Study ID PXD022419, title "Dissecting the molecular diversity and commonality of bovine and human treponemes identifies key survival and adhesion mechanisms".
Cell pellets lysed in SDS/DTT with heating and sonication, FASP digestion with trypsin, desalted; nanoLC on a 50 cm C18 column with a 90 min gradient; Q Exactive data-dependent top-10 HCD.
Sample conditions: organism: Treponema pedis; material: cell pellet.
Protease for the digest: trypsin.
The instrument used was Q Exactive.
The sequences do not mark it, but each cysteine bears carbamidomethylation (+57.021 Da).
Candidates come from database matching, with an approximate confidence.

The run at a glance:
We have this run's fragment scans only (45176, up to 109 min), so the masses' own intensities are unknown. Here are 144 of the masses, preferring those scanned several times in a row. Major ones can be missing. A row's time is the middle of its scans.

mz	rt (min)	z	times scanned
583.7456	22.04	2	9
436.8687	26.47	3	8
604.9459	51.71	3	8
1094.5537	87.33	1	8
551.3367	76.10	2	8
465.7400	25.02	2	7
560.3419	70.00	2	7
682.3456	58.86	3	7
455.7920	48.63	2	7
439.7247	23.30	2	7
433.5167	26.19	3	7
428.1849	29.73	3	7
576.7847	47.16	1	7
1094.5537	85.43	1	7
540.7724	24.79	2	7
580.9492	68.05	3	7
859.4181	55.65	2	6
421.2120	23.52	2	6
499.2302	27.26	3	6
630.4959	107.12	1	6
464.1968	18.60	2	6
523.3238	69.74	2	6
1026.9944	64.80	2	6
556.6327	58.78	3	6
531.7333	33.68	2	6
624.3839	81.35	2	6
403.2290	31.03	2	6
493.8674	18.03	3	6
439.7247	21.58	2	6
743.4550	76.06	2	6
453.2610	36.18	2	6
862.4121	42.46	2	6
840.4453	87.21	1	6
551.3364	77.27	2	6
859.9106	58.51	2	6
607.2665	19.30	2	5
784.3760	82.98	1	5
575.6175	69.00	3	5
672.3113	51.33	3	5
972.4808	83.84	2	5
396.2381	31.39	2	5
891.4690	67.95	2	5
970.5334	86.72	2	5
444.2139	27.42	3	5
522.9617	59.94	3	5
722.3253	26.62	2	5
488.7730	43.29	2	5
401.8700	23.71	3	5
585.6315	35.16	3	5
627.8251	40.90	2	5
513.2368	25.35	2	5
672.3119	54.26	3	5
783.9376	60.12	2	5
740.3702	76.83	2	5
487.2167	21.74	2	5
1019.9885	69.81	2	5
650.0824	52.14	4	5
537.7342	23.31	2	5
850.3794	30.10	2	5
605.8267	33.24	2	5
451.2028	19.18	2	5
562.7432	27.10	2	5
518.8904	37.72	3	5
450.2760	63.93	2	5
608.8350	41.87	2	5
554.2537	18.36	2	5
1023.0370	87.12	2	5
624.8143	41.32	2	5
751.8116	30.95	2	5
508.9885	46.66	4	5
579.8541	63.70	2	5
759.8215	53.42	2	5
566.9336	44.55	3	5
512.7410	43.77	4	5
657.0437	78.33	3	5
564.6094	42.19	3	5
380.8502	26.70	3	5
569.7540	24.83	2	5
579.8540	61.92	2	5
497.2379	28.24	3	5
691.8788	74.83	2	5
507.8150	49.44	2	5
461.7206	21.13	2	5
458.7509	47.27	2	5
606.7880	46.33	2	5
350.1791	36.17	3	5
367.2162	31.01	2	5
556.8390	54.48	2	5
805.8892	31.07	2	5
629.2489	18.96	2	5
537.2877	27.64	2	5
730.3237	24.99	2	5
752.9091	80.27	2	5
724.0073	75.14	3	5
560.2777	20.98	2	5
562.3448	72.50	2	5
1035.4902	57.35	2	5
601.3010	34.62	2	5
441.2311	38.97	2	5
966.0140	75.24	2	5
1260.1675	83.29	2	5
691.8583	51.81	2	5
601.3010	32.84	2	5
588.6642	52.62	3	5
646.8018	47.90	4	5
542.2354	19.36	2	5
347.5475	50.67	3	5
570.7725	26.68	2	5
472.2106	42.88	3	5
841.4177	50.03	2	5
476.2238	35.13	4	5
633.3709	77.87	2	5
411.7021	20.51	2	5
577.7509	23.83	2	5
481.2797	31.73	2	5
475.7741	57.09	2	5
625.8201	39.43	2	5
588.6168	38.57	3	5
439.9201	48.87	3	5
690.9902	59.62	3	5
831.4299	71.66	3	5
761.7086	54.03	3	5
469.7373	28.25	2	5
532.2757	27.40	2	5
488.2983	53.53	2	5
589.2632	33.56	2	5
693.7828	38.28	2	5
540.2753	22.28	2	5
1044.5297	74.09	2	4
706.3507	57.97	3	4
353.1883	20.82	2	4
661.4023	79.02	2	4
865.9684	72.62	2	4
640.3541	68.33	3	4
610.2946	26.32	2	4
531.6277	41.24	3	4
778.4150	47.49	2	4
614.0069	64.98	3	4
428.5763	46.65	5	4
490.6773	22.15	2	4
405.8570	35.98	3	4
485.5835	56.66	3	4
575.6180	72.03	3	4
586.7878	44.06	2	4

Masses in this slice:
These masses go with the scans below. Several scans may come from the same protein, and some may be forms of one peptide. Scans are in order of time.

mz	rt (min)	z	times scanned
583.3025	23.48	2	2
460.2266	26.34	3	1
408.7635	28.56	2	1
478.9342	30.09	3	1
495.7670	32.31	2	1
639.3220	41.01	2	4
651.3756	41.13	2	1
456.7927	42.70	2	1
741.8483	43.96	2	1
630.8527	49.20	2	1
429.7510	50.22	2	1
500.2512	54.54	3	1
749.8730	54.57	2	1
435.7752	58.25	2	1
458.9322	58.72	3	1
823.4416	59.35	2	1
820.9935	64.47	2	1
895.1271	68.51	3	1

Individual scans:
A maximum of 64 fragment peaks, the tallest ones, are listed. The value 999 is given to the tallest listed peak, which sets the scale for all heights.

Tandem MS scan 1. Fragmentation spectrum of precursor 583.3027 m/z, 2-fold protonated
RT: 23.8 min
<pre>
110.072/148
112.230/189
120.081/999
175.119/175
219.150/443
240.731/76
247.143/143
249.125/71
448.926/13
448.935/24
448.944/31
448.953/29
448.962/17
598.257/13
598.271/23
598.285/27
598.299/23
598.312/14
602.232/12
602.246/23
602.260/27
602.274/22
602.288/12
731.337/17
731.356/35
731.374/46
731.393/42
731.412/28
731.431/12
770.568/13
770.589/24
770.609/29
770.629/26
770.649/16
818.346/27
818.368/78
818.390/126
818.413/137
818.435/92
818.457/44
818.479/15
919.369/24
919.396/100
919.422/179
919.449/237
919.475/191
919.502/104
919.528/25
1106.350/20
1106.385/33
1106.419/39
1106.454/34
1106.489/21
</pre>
Fragment ions:
175.119: y1
731.374: y7
818.413: y8
919.449: y9
247.143: b2
219.150: a2
120.081: F immonium
Leading candidate: VFTSGNSQAVR
Posterior probability: 90%
Protein: SpoVT-AbrB domain-containing protein (HMPREF9195_00695, A0AA87NMS2, Treponema medium)

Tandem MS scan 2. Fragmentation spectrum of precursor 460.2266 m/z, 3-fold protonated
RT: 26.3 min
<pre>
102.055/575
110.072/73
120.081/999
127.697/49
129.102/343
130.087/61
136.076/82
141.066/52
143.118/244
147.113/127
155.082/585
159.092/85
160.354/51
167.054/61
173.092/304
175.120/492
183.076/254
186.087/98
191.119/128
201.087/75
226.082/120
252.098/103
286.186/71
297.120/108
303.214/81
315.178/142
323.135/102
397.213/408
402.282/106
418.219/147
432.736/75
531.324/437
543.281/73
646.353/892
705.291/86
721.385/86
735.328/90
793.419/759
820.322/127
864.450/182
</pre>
Fragment ions:
175.120: y1
303.214: y2
402.282: y3
531.324: y4
646.353: y5
793.419: y6
397.213: y6++
864.450: y7
432.736: y7++
201.087: b2
286.186: y2-NH3
183.076: b2-H2O
102.055: a1
173.092: a2
186.087: int(NA)
120.081: F immonium
Leading candidate: EAENAAFDEVKR
Posterior probability: 99%
Protein: Flagellar assembly protein FliH (fliH, S6A8X3, Treponema pedis)

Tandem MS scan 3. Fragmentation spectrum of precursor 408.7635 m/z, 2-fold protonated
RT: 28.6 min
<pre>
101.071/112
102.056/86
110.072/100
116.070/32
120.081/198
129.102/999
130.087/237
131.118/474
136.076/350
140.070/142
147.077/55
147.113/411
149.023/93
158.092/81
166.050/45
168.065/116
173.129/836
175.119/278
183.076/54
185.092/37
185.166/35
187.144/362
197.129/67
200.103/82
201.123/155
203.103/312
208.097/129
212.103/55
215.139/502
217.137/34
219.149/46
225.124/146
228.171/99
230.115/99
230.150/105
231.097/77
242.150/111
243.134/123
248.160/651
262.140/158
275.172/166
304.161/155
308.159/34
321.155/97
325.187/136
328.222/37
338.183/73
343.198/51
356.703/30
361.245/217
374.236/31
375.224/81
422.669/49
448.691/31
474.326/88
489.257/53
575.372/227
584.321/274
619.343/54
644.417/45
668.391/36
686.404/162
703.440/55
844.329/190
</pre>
Fragment ions:
147.113: y1
248.160: y2
361.245: y3
474.326: y4
575.372: y5
703.440: y6
242.150: b2
343.198: b3
129.102: y1-H2O
130.087: y1-NH3
230.150: y2-H2O
686.404: y6-NH3
225.124: b2-NH3
325.187: b3-H2O
328.222: int(TII)
101.071: Q immonium
Leading candidate: LQTIITK
Posterior probability: 99%
Protein: Flagellar assembly protein FliH (fliH, S6A8X3, Treponema pedis)

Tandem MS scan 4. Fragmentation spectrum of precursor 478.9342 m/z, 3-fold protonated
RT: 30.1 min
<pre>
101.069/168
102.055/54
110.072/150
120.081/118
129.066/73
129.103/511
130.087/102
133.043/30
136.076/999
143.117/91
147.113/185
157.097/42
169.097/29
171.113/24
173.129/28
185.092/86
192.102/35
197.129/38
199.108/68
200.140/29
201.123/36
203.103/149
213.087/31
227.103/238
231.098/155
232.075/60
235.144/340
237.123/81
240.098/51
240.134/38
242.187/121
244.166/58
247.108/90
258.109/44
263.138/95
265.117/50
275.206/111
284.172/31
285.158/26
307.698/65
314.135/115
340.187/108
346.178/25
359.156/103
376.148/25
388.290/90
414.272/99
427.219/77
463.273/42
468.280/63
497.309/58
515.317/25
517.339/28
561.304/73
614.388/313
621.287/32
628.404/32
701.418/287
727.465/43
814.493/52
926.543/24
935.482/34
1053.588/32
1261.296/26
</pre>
Fragment ions:
147.113: y1
275.206: y2
388.290: y3
517.339: y4
614.388: y5
307.698: y5++
701.418: y6
814.493: y7
263.138: b2
621.287: b5
129.103: y1-H2O
130.087: y1-NH3
463.273: y8-NH3++
1053.588: y9-H2O
346.178: b3-H2O
235.144: a2
157.097: int(SP-CO)
173.129: int(IS-CO)
185.092: int(SP)
199.108: int(PE-CO)
201.123: int(IS)
203.103: int(TE-CO)
213.087: int(TE-H2O)
227.103: int(PE)
231.098: int(TE)
237.123: int(YT-CO)
240.098: int(EQ-H2O)
242.187: int(LK)
247.108: int(YT-H2O)
258.109: int(EQ)
265.117: int(YT)
314.135: int(SPE)
340.187: int(PEL)
359.156: int(TEQ)
427.219: int(ISPE)
468.280: int(PELK)
101.069: Q immonium
102.055: E immonium
136.076: Y immonium
Leading candidate: VYTEQISPELKK
Posterior probability: 99%
Protein: Large ribosomal subunit protein uL5 (rplE, S6A979, Treponema pedis)

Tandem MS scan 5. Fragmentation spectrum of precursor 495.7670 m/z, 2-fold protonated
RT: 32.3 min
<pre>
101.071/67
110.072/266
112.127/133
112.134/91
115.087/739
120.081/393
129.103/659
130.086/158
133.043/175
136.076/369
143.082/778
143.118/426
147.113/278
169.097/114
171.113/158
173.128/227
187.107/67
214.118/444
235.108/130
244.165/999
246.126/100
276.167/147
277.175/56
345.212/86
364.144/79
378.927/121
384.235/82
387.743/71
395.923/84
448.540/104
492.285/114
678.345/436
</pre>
Fragment ions:
147.113: y1
244.165: y2
345.212: y3
492.285: y4
678.345: y6
143.082: b2
214.118: b3
129.103: y1-H2O
130.086: y1-NH3
115.087: a2
143.118: int(AV-CO)
171.113: int(AV)
120.081: F immonium
Leading candidate: AAAVADFTPK
Posterior probability: 99%
Protein: Coenzyme A biosynthesis bifunctional protein CoaBC (dfp, S5ZQL9, Treponema pedis)

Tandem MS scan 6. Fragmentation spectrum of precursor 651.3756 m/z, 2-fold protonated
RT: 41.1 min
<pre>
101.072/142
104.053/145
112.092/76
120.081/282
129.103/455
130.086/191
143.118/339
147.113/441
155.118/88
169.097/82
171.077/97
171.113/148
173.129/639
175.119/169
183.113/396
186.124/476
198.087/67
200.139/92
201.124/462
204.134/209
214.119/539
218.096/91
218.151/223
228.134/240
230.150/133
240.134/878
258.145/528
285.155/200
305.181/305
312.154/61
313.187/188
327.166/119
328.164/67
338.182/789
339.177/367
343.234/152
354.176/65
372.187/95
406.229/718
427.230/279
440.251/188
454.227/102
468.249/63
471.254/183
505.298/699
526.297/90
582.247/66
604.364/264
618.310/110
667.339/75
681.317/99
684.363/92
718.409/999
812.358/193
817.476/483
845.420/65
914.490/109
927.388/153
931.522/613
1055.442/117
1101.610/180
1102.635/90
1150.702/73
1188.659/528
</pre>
Fragment ions:
147.113: y1
218.151: y2
305.181: y3
406.229: y4
505.298: y5
604.364: y6
718.409: y7
817.476: y8
931.522: y9
1188.659: y12
201.124: b2
258.145: b3
129.103: y1-H2O
130.086: y1-NH3
200.139: y2-H2O
914.490: y9-NH3
183.113: b2-H2O
240.134: b3-H2O
468.249: b5-NH3
173.129: a2
230.150: a3
143.118: int(GL-CO)
171.113: int(GL)
186.124: int(NV-CO)
214.119: int(NV)
228.134: int(LN)
285.155: int(GLN)
313.187: int(VNV)
328.164: int(NVN)
372.187: int(SGLN)
427.230: int(NVNV)
Leading candidate: ISGLNVNVVTSAK
Posterior probability: 99%
Protein: Large ribosomal subunit protein uL5 (rplE, S6A979, Treponema pedis)

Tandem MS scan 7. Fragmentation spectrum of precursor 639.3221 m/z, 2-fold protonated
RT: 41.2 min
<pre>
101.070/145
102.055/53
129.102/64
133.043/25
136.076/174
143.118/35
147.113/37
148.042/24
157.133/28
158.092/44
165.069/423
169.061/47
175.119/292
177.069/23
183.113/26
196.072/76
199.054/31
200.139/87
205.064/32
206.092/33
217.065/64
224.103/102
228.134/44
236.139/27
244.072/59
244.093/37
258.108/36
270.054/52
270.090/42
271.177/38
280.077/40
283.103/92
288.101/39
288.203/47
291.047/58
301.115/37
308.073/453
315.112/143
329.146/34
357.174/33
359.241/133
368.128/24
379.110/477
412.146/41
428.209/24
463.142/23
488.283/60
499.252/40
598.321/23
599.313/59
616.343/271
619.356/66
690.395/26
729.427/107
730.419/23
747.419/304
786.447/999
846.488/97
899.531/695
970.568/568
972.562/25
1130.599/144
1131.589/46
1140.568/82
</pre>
Fragment ions:
175.119: y1
288.203: y2
619.356: y5
690.395: y6
747.419: y7
846.488: y8
301.115: b3
158.092: y1-NH3
271.177: y2-NH3
169.061: b2-H2O
283.103: b3-H2O
412.146: b4-H2O
102.055: a1
Leading candidate: EGNEVGAMVTLR at M+2
Posterior probability: 90%
Protein: Large ribosomal subunit protein uL5 (rplE, S6A979, Treponema pedis)

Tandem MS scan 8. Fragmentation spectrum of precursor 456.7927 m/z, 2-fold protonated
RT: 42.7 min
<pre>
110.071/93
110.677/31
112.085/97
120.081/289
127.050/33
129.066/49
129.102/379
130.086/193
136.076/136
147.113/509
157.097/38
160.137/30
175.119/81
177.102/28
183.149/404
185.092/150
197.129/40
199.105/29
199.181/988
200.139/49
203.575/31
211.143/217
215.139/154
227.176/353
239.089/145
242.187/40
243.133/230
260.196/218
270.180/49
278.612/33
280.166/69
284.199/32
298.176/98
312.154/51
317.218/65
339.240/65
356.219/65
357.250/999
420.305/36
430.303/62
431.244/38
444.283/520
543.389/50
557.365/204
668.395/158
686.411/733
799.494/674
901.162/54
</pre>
Fragment ions:
147.113: y1
260.196: y2
357.250: y3
444.283: y4
557.365: y5
686.411: y6
799.494: y7
227.176: b2
356.219: b3
129.102: y1-H2O
130.086: y1-NH3
242.187: y2-H2O
339.240: y3-H2O
270.180: y5-H2O++
668.395: y6-H2O
199.181: a2
157.097: int(SP-CO)
183.149: int(PI-CO)
185.092: int(SP)
211.143: int(PI)
215.139: int(LE-CO)
243.133: int(LE)
280.166: int(ISP-H2O)
298.176: int(ISP)
Leading candidate: ILEISPIK
Posterior probability: 99%
Protein: Flagellar assembly protein FliH (fliH, S6A8X3, Treponema pedis)

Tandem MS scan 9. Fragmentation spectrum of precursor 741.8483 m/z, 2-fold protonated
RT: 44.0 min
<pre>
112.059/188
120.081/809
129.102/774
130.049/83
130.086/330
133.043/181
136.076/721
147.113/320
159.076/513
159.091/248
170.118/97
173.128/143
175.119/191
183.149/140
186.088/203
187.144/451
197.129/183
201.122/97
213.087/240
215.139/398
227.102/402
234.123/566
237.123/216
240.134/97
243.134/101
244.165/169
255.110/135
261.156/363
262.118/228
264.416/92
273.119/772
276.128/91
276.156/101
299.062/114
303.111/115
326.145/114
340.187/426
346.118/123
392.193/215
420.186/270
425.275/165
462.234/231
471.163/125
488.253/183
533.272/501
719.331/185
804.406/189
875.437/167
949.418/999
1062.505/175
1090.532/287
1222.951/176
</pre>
Fragment ions:
147.113: y1
276.156: y2
462.234: y3
1062.505: y9
159.076: b2
273.119: b3
420.186: b4
533.272: b5
949.418: b9
129.102: y1-H2O
130.086: y1-NH3
255.110: b3-H2O
392.193: a4
303.111: int(CAA)
346.118: int(ANC)
120.081: F immonium
133.043: C(cam) immonium
159.091: W immonium
Leading candidate: SANFIANCAAWEK at M+1
Posterior probability: 99%
Protein: Putative FMN-dependent family dehydrogenase (TPE_1207, S5ZM83, Treponema pedis)

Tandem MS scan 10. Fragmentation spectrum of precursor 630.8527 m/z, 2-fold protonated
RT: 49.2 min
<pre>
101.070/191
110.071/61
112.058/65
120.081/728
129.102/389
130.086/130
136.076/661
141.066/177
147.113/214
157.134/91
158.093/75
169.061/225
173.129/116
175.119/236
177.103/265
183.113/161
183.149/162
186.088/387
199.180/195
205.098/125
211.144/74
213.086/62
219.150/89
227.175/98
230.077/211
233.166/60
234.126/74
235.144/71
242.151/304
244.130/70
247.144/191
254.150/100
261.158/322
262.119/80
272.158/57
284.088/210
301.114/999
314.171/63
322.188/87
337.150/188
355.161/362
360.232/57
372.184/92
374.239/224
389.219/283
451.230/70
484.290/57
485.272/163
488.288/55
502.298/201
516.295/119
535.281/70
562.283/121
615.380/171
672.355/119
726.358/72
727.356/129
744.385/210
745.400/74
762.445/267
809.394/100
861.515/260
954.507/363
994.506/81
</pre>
Fragment ions:
147.113: y1
261.158: y2
374.239: y3
502.298: y4
615.380: y5
762.445: y6
861.515: y7
186.088: b2
301.114: b3
129.102: y1-H2O
130.086: y1-NH3
244.130: y2-NH3
484.290: y4-H2O
485.272: y4-NH3
169.061: b2-NH3
284.088: b3-NH3
158.093: a2
314.171: int(DVV)
389.219: int(FLQ)
488.288: int(VFLQ)
101.070: Q immonium
120.081: F immonium
Leading candidate: ANDVVFLQLNK
Posterior probability: 99%
Protein: Flagellar assembly protein FliH (fliH, S6A8X3, Treponema pedis)

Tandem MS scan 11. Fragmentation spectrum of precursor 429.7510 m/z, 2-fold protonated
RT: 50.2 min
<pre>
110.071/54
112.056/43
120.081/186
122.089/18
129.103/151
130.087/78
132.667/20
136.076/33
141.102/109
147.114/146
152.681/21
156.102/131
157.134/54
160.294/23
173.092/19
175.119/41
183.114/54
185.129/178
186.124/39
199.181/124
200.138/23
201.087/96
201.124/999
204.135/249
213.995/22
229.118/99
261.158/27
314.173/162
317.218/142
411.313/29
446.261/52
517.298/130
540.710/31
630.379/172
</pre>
Fragment ions:
147.114: y1
204.135: y2
317.218: y3
446.261: y4
517.298: y5
630.379: y6
229.118: b2
129.103: y1-H2O
130.087: y1-NH3
186.124: y2-H2O
201.124: a2
157.134: int(LA-CO)
173.092: int(AE-CO)
185.129: int(LA)
201.087: int(AE)
314.173: int(LAE)
Leading candidate: DILAELGK
Posterior probability: 99%
Protein: Coenzyme A biosynthesis bifunctional protein CoaBC (dfp, S5ZQL9, Treponema pedis)

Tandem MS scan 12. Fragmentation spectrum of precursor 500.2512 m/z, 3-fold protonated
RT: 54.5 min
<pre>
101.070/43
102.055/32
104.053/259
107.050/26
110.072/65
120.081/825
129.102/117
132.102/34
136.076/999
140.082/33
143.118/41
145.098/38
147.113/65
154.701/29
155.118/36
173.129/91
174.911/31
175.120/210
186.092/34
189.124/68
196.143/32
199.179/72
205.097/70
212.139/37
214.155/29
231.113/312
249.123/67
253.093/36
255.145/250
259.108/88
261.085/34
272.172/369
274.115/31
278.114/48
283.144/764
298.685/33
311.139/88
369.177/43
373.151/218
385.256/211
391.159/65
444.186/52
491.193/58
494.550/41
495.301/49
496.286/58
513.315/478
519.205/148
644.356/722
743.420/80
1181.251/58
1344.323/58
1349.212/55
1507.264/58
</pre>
Fragment ions:
175.120: y1
272.172: y2
385.256: y3
513.315: y4
644.356: y5
743.420: y6
391.159: b3
255.145: y2-NH3
495.301: y4-H2O
496.286: y4-NH3
259.108: b2-H2O
373.151: b3-H2O
102.055: a1
249.123: a2
278.114: int(NY)
101.070: Q immonium
104.053: M immonium
120.081: F immonium
136.076: Y immonium
Leading candidate: EFNYTTVMQIPR
Posterior probability: 99%
Protein: Large ribosomal subunit protein uL5 (rplE, S6A979, Treponema pedis)

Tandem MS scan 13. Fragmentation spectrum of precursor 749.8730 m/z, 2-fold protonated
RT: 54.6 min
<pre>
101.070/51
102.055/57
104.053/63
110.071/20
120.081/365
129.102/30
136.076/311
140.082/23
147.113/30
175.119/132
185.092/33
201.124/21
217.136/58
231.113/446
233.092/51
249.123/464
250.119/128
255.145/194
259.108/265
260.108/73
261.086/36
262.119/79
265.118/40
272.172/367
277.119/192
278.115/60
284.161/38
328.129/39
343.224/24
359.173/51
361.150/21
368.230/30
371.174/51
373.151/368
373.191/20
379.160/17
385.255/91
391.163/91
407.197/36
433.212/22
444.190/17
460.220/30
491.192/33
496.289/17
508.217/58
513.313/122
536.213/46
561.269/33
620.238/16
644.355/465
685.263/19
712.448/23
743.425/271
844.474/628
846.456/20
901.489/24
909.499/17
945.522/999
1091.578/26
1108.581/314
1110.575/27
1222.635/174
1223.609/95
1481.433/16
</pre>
Same neutral mass as scan 12, in a different charge state and at about the same time. Recurring here: scan 12's b3, y1, y2, y3, y4, y5 and y6.
Fragment ions:
175.119: y1
272.172: y2
385.255: y3
513.313: y4
644.355: y5
743.425: y6
844.474: y7
945.522: y8
1108.581: y9
1222.635: y10
277.119: b2
391.163: b3
255.145: y2-NH3
368.230: y3-NH3
496.289: y4-NH3
259.108: b2-H2O
373.151: b3-H2O
536.213: b4-H2O
102.055: a1
249.123: a2
201.124: int(TV)
250.119: int(NY-CO)
260.108: int(MQ)
262.119: int(FN)
265.118: int(YT)
278.115: int(NY)
359.173: int(VMQ)
361.150: int(NYT-H2O)
373.191: int(MQI)
379.160: int(NYT)
433.212: int(TTVM)
460.220: int(TVMQ)
101.070: Q immonium
104.053: M immonium
120.081: F immonium
136.076: Y immonium
Leading candidate: EFNYTTVMQIPR
Posterior probability: 99%
Protein: Large ribosomal subunit protein uL5 (rplE, S6A979, Treponema pedis)

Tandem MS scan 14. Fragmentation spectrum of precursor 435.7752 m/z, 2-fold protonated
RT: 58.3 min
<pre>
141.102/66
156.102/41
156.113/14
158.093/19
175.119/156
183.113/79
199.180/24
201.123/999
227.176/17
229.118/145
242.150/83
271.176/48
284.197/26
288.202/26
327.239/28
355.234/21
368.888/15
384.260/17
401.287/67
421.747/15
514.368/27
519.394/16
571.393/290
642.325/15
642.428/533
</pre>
Fragment ions:
175.119: y1
288.202: y2
401.287: y3
514.368: y4
571.393: y5
642.428: y6
229.118: b2
158.093: y1-NH3
271.176: y2-NH3
384.260: y3-NH3
201.123: a2
199.180: int(LI-CO)
227.176: int(LI)
242.150: int(LAG)
284.197: int(GLI)
355.234: int(LAGL)
Leading candidate: DLAGLILR
Posterior probability: 99%
Protein: Coenzyme A biosynthesis bifunctional protein CoaBC (dfp, S5ZQL9, Treponema pedis)

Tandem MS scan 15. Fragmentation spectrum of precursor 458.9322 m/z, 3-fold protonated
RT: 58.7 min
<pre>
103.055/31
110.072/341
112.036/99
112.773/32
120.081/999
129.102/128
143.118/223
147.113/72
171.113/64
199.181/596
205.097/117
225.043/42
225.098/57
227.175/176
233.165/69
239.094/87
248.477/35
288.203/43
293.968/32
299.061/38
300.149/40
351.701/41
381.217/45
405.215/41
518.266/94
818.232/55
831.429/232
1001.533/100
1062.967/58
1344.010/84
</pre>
Fragment ions:
147.113: y1
381.217: y3
518.266: y4
351.701: y6++
831.429: y7
1001.533: y9
227.175: b2
129.102: y1-H2O
199.181: a2
143.118: int(GI-CO)
171.113: int(GI)
205.097: int(FG)
225.098: int(HS)
110.072: H immonium
120.081: F immonium
Leading candidate: LLFGIEALHSFK
Posterior probability: 99%
Protein: Putative FMN-dependent family dehydrogenase (TPE_1207, S5ZM83, Treponema pedis)

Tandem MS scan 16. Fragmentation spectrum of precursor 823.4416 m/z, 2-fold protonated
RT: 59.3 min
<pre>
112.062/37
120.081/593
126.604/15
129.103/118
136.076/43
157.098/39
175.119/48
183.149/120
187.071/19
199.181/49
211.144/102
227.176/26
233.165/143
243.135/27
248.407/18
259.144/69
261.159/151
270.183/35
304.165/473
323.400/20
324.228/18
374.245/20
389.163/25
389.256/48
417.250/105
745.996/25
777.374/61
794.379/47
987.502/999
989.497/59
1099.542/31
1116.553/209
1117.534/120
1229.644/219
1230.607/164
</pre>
Fragment ions:
175.119: y1
777.374: y7
987.502: y9
1116.553: y10
1229.644: y11
157.098: b2
304.165: b3
417.250: b4
389.163: y3-NH3
1099.542: y10-NH3
129.103: a2
389.256: a4
183.149: int(PI-CO)
199.181: int(II-CO)
211.144: int(PI)
227.176: int(II)
233.165: int(FI-CO)
243.135: int(IE)
261.159: int(FI)
374.245: int(FII)
120.081: F immonium
Leading candidate: GVFIIEPISGNLACR
Posterior probability: 99%
Protein: Coenzyme A biosynthesis bifunctional protein CoaBC (dfp, S5ZQL9, Treponema pedis)

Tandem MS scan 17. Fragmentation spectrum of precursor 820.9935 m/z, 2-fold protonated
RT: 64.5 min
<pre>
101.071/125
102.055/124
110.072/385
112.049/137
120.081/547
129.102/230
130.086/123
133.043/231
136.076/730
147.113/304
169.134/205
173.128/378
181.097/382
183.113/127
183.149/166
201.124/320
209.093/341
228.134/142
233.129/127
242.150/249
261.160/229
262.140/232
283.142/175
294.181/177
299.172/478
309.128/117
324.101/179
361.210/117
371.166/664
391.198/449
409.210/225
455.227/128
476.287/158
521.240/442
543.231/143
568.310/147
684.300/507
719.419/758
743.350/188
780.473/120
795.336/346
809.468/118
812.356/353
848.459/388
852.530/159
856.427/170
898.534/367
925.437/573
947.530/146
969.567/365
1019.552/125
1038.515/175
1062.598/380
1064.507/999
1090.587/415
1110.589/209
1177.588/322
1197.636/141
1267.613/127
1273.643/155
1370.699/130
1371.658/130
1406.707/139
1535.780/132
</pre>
Fragment ions:
147.113: y1
898.534: y9
969.567: y10
299.172: b3
129.102: y1-H2O
130.086: y1-NH3
201.124: y2-NH3
476.287: y10-H2O++
120.081: F immonium
Leading candidate: ANLFLIAPATANIIAK
Posterior probability: 65%
Protein: Coenzyme A biosynthesis bifunctional protein CoaBC (dfp, S5ZQL9, Treponema pedis), if the peptide is right
Likely co-fragmented peptide: VQDVRPIPNAPYYVEGIFNLR (3+, m/z 820.77): b2 228.134, y6 719.419, y7 848.459, y8 947.530, y9 1110.589

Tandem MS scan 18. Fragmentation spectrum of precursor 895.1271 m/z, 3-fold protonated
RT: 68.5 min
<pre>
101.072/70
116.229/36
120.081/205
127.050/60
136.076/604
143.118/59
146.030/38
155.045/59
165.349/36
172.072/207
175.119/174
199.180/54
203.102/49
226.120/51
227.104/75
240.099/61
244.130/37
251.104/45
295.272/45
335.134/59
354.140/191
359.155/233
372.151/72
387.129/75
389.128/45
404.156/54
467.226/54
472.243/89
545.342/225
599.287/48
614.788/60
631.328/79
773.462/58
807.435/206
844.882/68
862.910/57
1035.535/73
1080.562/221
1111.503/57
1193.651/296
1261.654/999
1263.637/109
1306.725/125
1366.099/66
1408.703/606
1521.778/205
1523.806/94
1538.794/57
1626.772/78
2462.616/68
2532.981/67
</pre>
Fragment ions:
175.119: y1
545.342: y4
807.435: y6
1035.535: y8
1261.654: y10
631.328: y10++
1408.703: y11
1521.778: y12
172.072: b2
335.134: b3
155.045: b2-NH3
404.156: b4-H2O
227.104: int(PE)
244.130: int(DK)
251.104: int(YS)
359.155: int(TEQ)
472.243: int(ITEQ)
101.072: Q immonium
120.081: F immonium
136.076: Y immonium
Leading candidate: GNYSVGITEQIIFPEIDFDKIER
Posterior probability: 90%
Protein: Large ribosomal subunit protein uL5 (rplE, S6A979, Treponema pedis)

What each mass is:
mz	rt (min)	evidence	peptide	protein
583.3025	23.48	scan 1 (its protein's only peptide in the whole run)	VFTSGNSQAVR	SpoVT-AbrB domain-containing protein (A0AA87NMS2) (rests on one peptide)
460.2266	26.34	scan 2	EAENAAFDEVKR	fliH
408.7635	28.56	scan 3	LQTIITK	fliH
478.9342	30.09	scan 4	VYTEQISPELKK	rplE
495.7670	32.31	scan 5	AAAVADFTPK	dfp
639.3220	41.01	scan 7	EGNEVGAMVTLR at M+2	rplE
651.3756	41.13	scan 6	ISGLNVNVVTSAK	rplE
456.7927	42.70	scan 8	ILEISPIK	fliH
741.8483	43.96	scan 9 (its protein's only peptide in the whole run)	SANFIANCAAWEK at M+1	Putative FMN-dependent family dehydrogenase (S5ZM83) (rests on one peptide)
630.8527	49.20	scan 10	ANDVVFLQLNK	fliH
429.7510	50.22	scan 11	DILAELGK	dfp
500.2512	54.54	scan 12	EFNYTTVMQIPR	rplE
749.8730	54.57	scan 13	EFNYTTVMQIPR	rplE
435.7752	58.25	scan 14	DLAGLILR	dfp
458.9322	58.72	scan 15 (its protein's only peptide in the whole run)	LLFGIEALHSFK	Putative FMN-dependent family dehydrogenase (S5ZM83) (rests on one peptide)
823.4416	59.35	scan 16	GVFIIEPISGNLACR	dfp
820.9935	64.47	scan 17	ANLFLIAPATANIIAK (uncertain)	dfp, if the peptide is right
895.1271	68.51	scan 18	GNYSVGITEQIIFPEIDFDKIER	rplE

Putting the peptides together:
- Scans 2, 3, 8 and 10: 4 peptides of Flagellar assembly protein FliH (fliH, S6A8X3, Treponema pedis). These scans cover residues 15-25, 82-93, 165-171 and 293-300 of its 308 residues.
- Scans 4, 6, 7, 12, 13 and 18: 5 peptides of Large ribosomal subunit protein uL5 (rplE, S6A979, Treponema pedis). These scans cover residues 17-40, 91-102 and 136-171 of its 189 residues.
- Scans 5, 11, 14 and 16: 4 peptides of Coenzyme A biosynthesis bifunctional protein CoaBC (dfp, S5ZQL9, Treponema pedis). These scans cover residues 141-155, 271-280, 303-310 and 381-388 of its 396 residues. Scan 17 may belong here too.
- Scans 9 and 15: 2 peptides of Putative FMN-dependent family dehydrogenase (TPE_1207, S5ZM83, Treponema pedis). These scans cover residues 31-43 and 113-124 of its 308 residues.